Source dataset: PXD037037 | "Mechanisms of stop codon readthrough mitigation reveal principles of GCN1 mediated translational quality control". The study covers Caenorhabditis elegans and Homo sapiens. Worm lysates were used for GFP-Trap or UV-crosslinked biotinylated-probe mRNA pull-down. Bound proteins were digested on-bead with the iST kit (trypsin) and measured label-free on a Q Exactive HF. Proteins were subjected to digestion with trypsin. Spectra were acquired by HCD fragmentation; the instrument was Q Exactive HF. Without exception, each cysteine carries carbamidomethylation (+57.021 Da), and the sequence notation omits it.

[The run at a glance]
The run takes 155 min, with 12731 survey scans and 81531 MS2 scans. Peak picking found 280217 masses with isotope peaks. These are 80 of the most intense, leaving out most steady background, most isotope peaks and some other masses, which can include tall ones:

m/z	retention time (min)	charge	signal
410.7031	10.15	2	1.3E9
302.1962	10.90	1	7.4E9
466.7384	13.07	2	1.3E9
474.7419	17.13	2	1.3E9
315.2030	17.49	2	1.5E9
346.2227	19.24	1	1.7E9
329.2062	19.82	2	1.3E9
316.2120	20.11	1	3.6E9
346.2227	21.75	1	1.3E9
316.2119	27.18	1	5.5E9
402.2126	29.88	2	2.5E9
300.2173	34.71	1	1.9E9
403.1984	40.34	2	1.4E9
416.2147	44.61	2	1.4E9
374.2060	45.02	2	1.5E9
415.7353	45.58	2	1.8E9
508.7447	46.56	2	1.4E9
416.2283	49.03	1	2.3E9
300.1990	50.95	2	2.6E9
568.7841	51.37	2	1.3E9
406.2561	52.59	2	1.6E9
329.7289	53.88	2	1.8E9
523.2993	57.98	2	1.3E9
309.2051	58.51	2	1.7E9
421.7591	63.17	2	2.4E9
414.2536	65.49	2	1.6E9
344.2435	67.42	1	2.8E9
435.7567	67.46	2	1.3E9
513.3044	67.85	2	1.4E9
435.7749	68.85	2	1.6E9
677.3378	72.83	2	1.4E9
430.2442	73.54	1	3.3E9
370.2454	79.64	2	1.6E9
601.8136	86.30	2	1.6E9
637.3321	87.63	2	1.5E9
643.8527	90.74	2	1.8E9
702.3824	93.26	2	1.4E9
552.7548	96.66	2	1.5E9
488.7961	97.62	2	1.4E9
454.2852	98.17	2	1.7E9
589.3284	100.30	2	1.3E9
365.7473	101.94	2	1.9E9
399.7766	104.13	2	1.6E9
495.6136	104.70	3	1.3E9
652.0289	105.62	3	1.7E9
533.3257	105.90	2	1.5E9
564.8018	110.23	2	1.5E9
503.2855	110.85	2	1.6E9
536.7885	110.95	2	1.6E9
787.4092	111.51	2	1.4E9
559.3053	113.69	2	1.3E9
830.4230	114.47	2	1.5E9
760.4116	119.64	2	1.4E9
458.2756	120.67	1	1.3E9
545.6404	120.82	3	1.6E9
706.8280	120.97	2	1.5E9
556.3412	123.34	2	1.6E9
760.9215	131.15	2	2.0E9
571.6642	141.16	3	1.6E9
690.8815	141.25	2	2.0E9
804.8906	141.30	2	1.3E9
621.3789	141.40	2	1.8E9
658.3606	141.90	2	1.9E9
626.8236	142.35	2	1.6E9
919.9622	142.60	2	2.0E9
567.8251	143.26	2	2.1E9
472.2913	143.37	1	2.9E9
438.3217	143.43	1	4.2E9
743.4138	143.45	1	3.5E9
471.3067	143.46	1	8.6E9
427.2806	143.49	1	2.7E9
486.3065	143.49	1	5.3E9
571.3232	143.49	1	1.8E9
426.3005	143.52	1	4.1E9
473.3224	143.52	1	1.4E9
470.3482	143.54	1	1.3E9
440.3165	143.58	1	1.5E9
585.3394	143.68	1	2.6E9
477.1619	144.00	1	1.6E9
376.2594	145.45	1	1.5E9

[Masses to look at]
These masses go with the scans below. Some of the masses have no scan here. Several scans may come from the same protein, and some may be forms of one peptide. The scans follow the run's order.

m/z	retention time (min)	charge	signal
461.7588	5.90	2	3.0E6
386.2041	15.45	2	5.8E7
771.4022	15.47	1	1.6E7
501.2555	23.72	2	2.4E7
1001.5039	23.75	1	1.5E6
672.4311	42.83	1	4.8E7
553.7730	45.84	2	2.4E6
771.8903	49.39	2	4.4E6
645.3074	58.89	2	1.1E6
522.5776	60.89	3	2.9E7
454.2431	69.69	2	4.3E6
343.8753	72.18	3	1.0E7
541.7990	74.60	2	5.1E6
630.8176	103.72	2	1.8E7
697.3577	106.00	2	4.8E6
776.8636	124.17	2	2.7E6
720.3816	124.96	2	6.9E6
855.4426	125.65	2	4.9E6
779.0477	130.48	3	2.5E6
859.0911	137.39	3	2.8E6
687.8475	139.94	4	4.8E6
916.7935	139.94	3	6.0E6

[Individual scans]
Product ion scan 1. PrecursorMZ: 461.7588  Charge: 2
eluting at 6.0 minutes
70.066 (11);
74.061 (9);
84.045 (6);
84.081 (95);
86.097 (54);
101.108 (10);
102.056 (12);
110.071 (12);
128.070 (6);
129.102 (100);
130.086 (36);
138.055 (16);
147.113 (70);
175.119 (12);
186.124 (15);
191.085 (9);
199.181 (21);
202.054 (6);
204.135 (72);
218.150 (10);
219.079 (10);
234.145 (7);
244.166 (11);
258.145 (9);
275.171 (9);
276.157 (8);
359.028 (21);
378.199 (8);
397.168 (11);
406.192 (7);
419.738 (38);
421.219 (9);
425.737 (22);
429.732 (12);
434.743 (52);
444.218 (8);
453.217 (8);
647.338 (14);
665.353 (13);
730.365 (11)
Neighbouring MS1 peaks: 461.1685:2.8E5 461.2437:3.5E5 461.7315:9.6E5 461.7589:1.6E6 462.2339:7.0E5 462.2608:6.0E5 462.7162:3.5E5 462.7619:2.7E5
Peptide candidates: unassigned

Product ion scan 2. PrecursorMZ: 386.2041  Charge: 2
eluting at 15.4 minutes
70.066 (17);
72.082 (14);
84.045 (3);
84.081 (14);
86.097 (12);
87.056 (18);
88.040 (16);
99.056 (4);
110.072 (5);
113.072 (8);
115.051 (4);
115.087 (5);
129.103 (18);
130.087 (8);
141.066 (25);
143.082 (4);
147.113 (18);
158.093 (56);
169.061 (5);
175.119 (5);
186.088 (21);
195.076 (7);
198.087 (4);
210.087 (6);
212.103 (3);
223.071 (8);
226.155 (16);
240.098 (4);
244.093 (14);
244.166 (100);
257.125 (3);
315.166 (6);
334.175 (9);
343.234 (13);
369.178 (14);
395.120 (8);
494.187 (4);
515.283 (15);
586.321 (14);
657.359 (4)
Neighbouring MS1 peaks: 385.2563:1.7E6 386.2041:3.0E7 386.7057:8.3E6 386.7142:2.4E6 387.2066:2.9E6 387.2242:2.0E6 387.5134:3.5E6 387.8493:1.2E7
Peptide candidates:
#1 NAAGDVPK [confident]
Assigned peaks: immonium P 70.066; immonium V 72.082; immonium K-NH3 84.081; a1 87.056; immonium D 88.040; int AA-CO 115.087; y1-H2O 129.103; y1-NH3 130.087; int AA 143.082; y1 147.113; a2 158.093; b2-NH3 169.061; b2 186.088; y2-H2O 226.155; b3-NH3 240.098; int AGD 244.093; y2 244.166; b3 257.125; y3 343.234; int GDVP 369.178; y5 515.283; y6 586.321; y7 657.359

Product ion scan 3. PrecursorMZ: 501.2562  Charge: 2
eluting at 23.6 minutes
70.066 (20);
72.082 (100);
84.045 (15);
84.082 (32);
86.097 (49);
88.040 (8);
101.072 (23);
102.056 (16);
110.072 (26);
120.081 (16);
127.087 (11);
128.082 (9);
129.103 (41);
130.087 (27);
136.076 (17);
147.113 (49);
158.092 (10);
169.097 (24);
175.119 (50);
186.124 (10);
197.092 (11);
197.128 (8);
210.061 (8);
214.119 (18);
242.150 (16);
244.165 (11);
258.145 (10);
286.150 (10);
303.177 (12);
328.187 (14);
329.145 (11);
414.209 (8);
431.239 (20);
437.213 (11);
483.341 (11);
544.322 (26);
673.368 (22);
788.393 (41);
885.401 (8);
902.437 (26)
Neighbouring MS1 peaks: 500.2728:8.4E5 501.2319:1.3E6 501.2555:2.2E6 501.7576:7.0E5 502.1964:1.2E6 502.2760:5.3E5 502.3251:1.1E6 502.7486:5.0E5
Peptide candidates:
#1 VNDELQQR [confident]
Assigned peaks: immonium V 72.082; immonium E-H2O 84.045; immonium L/I 86.097; immonium D 88.040; immonium Q 101.072; immonium E 102.056; y1-NH3 158.092; y1 175.119; a2 186.124; b2-NH3 197.092; b2 214.119; int LQ 242.150; y2-NH3 286.150; y2 303.177; b3 329.145; y3-NH3 414.209; y3 431.239; y4 544.322; y5 673.368; y6 788.393; y7-NH3 885.401; y7 902.437

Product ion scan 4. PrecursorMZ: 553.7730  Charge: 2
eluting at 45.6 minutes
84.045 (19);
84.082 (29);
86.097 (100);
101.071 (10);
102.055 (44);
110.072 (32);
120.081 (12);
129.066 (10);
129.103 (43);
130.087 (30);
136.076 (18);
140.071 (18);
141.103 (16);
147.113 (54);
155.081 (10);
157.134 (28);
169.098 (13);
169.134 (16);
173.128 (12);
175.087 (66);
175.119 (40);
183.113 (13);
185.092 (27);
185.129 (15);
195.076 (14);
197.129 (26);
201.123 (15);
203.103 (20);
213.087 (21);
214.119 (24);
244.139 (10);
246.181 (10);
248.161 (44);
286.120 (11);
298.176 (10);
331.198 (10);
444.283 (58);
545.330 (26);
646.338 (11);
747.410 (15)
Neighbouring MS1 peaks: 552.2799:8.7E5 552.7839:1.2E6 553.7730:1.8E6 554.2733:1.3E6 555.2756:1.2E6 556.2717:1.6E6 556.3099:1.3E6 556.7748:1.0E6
Peptide candidates:
#1 SPLSETMDVK [doubtful]
#2 VNVAAESMER via the M+1 peak [doubtful]
Different peptides fit this precursor.
Assigned peaks (best match): immonium E-H2O 84.045; immonium K-NH3 84.082; immonium L/I 86.097; immonium E 102.055; y1-H2O 129.103; y1-NH3 130.087; y1 147.113; b2 185.092; y2 246.181; b3 298.176

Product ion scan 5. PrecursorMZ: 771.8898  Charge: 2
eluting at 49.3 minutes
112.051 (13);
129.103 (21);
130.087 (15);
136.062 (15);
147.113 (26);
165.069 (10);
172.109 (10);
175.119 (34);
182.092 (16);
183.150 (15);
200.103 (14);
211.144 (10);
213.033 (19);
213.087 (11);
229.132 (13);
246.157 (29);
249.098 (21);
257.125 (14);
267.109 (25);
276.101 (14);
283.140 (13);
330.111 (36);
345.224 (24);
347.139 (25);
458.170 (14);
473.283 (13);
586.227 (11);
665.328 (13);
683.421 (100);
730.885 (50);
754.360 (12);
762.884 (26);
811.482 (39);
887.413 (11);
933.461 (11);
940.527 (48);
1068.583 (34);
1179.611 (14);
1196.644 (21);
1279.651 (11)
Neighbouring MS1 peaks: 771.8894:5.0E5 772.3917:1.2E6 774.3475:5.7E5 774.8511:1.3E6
Peptide candidates:
#1 QAM(+15.99)QQEQPLQVAR [confident]
Assigned peaks: a2 172.109; y1 175.119; b2-H2O 182.092; int PL-CO 183.150; b2 200.103; int PL 211.144; y2-NH3 229.132; y2 246.157; int QQ 257.125; int M(+15.99)Q 276.101; b3-CH4SO 283.140; b3-NH3 330.111; y3 345.224; b3 347.139; b4-NH3 458.170; y4 473.283; b5-NH3 586.227; y6 683.421; parent-H2O 2+ 762.884; y7 811.482; y8 940.527; y9 1068.583; y10-NH3 1179.611; y10 1196.644

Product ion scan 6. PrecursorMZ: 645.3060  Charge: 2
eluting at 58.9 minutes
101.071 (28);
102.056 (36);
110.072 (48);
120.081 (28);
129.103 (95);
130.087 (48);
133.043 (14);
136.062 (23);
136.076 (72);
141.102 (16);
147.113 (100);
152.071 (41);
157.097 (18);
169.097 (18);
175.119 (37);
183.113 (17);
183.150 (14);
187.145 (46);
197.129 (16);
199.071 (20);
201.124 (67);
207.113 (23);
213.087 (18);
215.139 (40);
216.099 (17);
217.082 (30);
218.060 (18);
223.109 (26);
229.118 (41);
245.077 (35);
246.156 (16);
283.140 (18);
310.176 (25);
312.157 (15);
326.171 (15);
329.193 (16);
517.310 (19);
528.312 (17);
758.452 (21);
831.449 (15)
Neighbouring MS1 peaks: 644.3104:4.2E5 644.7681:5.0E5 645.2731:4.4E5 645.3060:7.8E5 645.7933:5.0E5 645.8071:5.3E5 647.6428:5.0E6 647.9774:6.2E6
Peptide candidates:
#1 DELDAHVAEYK [fairly confident]
Assigned peaks: immonium E 102.056; immonium H 110.072; y1-H2O 129.103; y1-NH3 130.087; immonium Y 136.076; y1 147.113; a2 217.082; b2 245.077; y2 310.176

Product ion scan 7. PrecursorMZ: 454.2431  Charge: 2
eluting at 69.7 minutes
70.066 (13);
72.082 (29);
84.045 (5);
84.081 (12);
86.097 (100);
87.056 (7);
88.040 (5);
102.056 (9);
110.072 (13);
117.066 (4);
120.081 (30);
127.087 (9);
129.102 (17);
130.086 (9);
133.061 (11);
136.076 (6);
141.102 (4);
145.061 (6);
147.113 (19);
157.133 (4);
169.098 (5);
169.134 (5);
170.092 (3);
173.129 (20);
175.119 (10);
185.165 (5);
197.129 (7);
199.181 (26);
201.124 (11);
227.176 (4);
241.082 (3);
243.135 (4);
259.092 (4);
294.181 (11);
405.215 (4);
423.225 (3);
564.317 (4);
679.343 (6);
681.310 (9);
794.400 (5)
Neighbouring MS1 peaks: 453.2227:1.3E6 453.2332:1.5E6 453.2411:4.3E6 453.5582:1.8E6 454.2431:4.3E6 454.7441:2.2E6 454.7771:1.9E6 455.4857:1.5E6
Peptide candidates:
#1 LLEEEFK [confident]
Assigned peaks: immonium E-H2O 84.045; immonium K-NH3 84.081; immonium L/I 86.097; immonium E 102.056; immonium F 120.081; y1-H2O 129.102; y1-NH3 130.086; y1 147.113; a2 199.181; b2 227.176; int EE-H2O 241.082; int LE 243.135; int EE 259.092; y2 294.181; y3-H2O 405.215; y3 423.225; y5 681.310; y6 794.400

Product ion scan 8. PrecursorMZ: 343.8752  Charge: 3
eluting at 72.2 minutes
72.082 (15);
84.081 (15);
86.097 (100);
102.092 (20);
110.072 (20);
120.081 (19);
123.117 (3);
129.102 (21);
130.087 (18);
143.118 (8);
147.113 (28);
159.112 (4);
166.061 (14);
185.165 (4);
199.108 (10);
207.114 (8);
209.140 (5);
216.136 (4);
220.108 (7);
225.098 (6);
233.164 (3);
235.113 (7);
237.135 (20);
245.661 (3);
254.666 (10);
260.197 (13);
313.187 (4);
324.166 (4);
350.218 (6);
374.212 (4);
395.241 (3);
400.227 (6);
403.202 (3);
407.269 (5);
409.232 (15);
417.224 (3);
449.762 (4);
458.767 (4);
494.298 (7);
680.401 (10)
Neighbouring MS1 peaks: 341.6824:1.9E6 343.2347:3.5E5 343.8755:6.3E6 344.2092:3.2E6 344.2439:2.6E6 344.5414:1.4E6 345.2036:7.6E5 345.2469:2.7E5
Peptide candidates:
#1 LKH(+15.99)LDFLK [doubtful]
#2 IKH(+15.99)LDFLK [doubtful]
I/L variants: identical fragment masses.
Assigned peaks (best match): immonium K-NH3 84.081; immonium L/I 86.097; immonium H 110.072; immonium F 120.081; y1-H2O 129.102; y1-NH3 130.087; y1 147.113; b4-H2O 2+ 245.661; b4 2+ 254.666; y2 260.197; b3 395.241; y3 407.269; y7-H2O 2+ 449.762; y7 2+ 458.767

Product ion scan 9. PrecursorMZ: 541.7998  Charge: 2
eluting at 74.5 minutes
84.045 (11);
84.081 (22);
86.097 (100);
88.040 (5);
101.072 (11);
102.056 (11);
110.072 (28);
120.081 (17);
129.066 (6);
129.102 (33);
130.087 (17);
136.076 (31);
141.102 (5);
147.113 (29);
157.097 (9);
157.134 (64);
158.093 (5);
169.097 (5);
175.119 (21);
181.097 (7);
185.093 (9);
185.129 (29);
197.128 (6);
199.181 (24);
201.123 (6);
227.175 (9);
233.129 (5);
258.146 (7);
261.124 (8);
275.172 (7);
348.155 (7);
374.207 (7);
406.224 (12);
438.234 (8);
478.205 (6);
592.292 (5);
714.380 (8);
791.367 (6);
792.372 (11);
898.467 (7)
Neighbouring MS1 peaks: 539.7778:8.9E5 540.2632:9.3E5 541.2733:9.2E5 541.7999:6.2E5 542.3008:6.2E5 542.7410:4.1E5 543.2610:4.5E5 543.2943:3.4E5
Peptide candidates:
#1 AISPYLYQK [confident]
Assigned peaks: immonium Q-NH3 84.045; immonium K-NH3 84.081; immonium L/I 86.097; immonium Q 101.072; y1-H2O 129.102; y1-NH3 130.087; immonium Y 136.076; y1 147.113; int SP-CO 157.097; a2 157.134; int SP 185.093; b2 185.129; int IS 201.123; int PY-CO 233.129; y2-NH3 258.146; int PY 261.124; y2 275.172; int SPY 348.155; int PYL 374.207; y6 2+ 406.224; y3 438.234; y5 714.380; y7 898.467

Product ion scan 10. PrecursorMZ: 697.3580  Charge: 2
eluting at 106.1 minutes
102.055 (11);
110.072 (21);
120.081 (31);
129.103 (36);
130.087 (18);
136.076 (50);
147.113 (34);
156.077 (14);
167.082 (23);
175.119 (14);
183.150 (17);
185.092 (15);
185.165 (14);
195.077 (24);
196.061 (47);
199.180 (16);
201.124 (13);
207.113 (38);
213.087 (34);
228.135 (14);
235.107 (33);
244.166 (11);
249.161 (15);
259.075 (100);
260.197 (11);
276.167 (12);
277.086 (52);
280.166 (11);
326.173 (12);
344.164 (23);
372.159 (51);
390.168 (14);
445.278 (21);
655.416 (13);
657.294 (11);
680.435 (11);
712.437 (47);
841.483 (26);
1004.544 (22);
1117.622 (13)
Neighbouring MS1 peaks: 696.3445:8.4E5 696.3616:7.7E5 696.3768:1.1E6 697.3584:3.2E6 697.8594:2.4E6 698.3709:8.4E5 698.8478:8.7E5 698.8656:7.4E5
Peptide candidates:
#1 EM(+15.99)LYEGPINALK [confident]
Assigned peaks: a1 102.055; y1-H2O 129.103; y1-NH3 130.087; immonium Y 136.076; y1 147.113; b2-CH4SO 213.087; int IN 228.135; b2-H2O 259.075; y2 260.197; b2 277.086; b3-CH4SO 326.173; b3-H2O 372.159; b3 390.168; y4 445.278; y6 655.416; y7 712.437; y8 841.483; y9 1004.544; y10 1117.622

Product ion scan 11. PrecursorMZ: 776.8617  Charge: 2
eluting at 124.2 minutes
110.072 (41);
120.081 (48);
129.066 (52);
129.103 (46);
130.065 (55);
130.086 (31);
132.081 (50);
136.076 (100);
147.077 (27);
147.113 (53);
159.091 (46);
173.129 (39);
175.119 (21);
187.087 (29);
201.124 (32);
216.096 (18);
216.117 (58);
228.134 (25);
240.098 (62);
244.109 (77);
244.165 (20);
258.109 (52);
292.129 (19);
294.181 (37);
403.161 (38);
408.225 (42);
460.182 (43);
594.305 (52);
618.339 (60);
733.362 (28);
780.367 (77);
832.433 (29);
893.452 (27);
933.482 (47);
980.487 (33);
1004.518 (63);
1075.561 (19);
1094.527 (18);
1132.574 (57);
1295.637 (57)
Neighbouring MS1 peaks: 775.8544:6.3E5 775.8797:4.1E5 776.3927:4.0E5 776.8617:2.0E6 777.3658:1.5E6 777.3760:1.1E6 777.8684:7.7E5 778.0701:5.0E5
Peptide candidates:
#1 GWTNNSIGEWNFK [confident]
Assigned peaks: immonium F 120.081; y1-H2O 129.103; y1-NH3 130.086; y1 147.113; immonium W 159.091; b2 244.109; y2 294.181; y3 408.225; y4 594.305; y6 780.367; y7 893.452; y8 980.487; y9 1094.527

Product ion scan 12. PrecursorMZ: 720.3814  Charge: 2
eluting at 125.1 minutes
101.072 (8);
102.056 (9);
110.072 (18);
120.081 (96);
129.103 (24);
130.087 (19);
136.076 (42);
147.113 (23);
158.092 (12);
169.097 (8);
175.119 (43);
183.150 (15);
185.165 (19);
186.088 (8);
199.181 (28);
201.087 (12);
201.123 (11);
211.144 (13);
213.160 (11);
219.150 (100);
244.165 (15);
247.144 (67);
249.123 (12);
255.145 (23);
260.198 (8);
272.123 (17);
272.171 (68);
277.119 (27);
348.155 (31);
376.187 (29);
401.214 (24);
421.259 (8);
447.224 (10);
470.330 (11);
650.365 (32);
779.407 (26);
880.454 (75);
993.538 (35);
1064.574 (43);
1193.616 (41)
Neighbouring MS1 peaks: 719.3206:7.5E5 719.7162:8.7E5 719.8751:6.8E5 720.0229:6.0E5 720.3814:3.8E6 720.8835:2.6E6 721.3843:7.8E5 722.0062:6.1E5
Peptide candidates:
#1 VFEALTETQFVR [confident]
Assigned peaks: immonium Q 101.072; immonium E 102.056; immonium F 120.081; y1-NH3 158.092; y1 175.119; int EA 201.087; a2 219.150; b2 247.144; int FE-CO 249.123; int FE 277.119; int FEA 348.155; b3 376.187; y3 421.259; b4 447.224; y5 650.365; y6 779.407; y7 880.454; y8 993.538; y9 1064.574; y10 1193.616

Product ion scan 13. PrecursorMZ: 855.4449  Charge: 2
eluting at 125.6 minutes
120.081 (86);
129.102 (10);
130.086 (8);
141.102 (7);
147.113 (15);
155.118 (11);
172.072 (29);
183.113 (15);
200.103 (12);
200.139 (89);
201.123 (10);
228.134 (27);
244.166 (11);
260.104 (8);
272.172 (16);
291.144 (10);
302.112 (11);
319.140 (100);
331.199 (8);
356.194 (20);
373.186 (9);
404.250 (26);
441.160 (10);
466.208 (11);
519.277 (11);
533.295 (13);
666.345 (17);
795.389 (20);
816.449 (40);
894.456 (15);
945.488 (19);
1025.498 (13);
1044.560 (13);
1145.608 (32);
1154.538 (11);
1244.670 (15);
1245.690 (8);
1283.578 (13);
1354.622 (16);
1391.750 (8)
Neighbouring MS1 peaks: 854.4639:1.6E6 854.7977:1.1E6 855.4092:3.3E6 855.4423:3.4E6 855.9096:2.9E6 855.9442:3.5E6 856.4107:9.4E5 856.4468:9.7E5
Peptide candidates:
#1 NGFFVTVEPSVTTSPK [confident]
Assigned peaks: immonium F 120.081; y1-H2O 129.102; y1-NH3 130.086; y1 147.113; b2 172.072; int VT-H2O 183.113; int VT 201.123; y2 244.166; a3 291.144; b3-NH3 302.112; b3 319.140; y3 331.199; b4 466.208; y5 533.295; y8 816.449; y9 945.488; y10 1044.560; y11 1145.608; y12 1244.670; y13 1391.750
Likely also present: NIQAEEMVEFDSGIK (2+, m/z 855.41): b2 228.134; b3 356.194; y4 404.250; y5 519.277; y6 666.345; y7 795.389; y8 894.456; y9 1025.498; y10 1154.538; y11 1283.578; y12 1354.622

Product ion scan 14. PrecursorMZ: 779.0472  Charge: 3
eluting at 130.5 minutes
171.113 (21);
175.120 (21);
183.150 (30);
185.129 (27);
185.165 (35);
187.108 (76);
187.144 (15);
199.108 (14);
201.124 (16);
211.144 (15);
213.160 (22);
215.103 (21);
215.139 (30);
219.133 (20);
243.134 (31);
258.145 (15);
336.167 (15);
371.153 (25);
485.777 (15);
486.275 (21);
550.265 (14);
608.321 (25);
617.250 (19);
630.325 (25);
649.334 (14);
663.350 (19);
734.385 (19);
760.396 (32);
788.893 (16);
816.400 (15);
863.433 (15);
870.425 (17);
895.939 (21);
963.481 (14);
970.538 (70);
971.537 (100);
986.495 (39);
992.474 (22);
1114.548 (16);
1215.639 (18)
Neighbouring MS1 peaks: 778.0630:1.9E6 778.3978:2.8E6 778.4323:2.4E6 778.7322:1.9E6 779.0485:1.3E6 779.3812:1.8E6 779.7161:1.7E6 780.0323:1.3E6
Peptide candidates:
#1 DVPTHLAEETQQGLDRYYLS [confident]
Assigned peaks: a2 187.108; y2-H2O 201.124; b2 215.103; y2 219.133; int PTH 336.167; b5 550.265; int PTHLAE 649.334; b6 663.350; b7 734.385; y6 816.400; b8 863.433; b16 2+ 895.939; y8 986.495; b9 992.474; y9 1114.548

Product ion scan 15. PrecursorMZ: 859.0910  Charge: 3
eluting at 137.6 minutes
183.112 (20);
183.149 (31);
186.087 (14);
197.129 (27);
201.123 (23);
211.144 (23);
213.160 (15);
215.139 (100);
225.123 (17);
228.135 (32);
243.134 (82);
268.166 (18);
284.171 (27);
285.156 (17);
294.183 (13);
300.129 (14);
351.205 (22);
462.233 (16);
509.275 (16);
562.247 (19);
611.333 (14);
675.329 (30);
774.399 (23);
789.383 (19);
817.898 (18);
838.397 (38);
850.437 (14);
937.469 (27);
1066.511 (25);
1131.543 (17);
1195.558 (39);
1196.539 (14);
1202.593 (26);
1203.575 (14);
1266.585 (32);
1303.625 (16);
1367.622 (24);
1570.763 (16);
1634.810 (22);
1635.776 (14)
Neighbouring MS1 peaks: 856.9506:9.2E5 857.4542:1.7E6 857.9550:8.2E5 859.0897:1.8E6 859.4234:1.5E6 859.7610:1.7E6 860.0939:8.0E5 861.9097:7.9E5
Peptide candidates:
#1 ELLNGQSAQGPLTAEEVYLMM(+15.99)HK [tentative]
#2 ELLNGQSAQGPLTAEEVYLM(+15.99)MHK [tentative]
Positional isomers that this scan does not fully resolve.
Assigned peaks (best match): int PL-CO 183.149; int GQ 186.087; int PL 211.144; a2 215.139; b2-H2O 225.123; int LN 228.135; b2 243.134; int GPL 268.166; y2 284.171; int LNG 285.156; int NGQ 300.129; b5-H2O 509.275; y4 562.247; y5-CH4SO 611.333; y5 675.329; y6-CH4SO 774.399; y13 2+ 789.383; y14 2+ 817.898; y6 838.397; y7 937.469; y8 1066.511; y9-CH4SO 1131.543; y9 1195.558; y10-CH4SO 1202.593; y10 1266.585; y11 1367.622; y14 1634.810

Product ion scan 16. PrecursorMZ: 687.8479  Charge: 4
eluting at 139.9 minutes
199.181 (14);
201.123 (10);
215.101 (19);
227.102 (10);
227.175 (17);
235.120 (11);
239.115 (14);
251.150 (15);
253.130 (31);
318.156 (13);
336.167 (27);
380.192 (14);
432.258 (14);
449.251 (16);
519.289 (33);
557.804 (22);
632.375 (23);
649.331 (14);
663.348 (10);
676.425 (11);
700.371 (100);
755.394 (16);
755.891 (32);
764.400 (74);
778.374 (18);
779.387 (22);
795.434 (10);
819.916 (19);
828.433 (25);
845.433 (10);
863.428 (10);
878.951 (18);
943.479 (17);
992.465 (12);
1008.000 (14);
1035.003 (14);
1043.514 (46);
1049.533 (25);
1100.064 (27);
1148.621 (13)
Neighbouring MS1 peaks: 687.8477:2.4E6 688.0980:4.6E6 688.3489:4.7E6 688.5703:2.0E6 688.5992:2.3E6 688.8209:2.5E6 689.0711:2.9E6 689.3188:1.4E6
Relative to scan 14, this peptide measures about 413.24 Da heavier. Recurring here: that scan's b2, b6, b8 and b9. Moved by the same mass: that scan's y2 to 632.375 (y6 here).
Peptide candidates:
#1 DVPTHLAEETQQGLDRYYLSSIGR [confident]
Assigned peaks: int LS 201.123; b2 215.101; int TH 239.115; int HL 251.150; int PTH-H2O 318.156; int PTH 336.167; y4 432.258; int PTHL 449.251; y5 519.289; y9 2+ 557.804; y6 632.375; int PTHLAE 649.331; b6 663.348; y12 2+ 700.371; y13-H2O 2+ 755.394; y13-NH3 2+ 755.891; y13 2+ 764.400; y20 3+ 779.387; y7 795.434; y14-NH3 2+ 819.916; y14 2+ 828.433; y22 3+ 845.433; b8 863.428; y15 2+ 878.951; y16 2+ 943.479; b9 992.465; y17 2+ 1008.000; y18-NH3 2+ 1035.003; y18 2+ 1043.514; y19 2+ 1100.064

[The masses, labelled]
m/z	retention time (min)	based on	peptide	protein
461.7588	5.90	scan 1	not assigned	-
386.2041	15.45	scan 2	NAAGDVPK	nucl-1
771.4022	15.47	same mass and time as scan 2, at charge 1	NAAGDVPK	nucl-1
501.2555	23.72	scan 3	VNDELQQR	pas-4
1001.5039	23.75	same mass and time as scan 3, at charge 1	VNDELQQR	pas-4
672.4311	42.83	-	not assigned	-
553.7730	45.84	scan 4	SPLSETMDVK (only a guess)	-
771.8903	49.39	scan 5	QAM(+15.99)QQEQPLQVAR	rpt-1
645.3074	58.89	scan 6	DELDAHVAEYK	bckd-1A
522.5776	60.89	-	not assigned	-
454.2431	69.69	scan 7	LLEEEFK	ung-1
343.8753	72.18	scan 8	LKH(+15.99)LDFLK (only a guess)	MAP1B (or a close relative), if the peptide is right
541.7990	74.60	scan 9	AISPYLYQK	smg-2
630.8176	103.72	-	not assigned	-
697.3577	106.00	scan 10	EM(+15.99)LYEGPINALK	smg-2
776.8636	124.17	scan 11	GWTNNSIGEWNFK	ahsa-1
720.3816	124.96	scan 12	VFEALTETQFVR	ahsa-1
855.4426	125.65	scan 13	NGFFVTVEPSVTTSPK	GyrI-like small molecule binding domain-containing protein (Q7JPE4)
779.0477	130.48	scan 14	DVPTHLAEETQQGLDRYYLS	ahsa-1
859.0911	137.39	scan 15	ELLNGQSAQGPLTAEEVYLMM(+15.99)HK (site uncertain)	gpdh-2
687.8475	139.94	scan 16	DVPTHLAEETQQGLDRYYLSSIGR	ahsa-1
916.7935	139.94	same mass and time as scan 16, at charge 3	DVPTHLAEETQQGLDRYYLSSIGR	ahsa-1

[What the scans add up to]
- Scans 9 and 10: 2 peptides of Regulator of nonsense transcripts 1 (smg-2, O76512). These scans cover residues 411-419 and 870-881 of its 1069 residues.
- Scans 11, 12, 14 and 16: 4 peptides of Activator of Hsp90 ATPase AHSA1-like N-terminal domain-containing protein (ahsa-1, Q93168). These scans cover residues 226-250 and 311-334 of its 342 residues.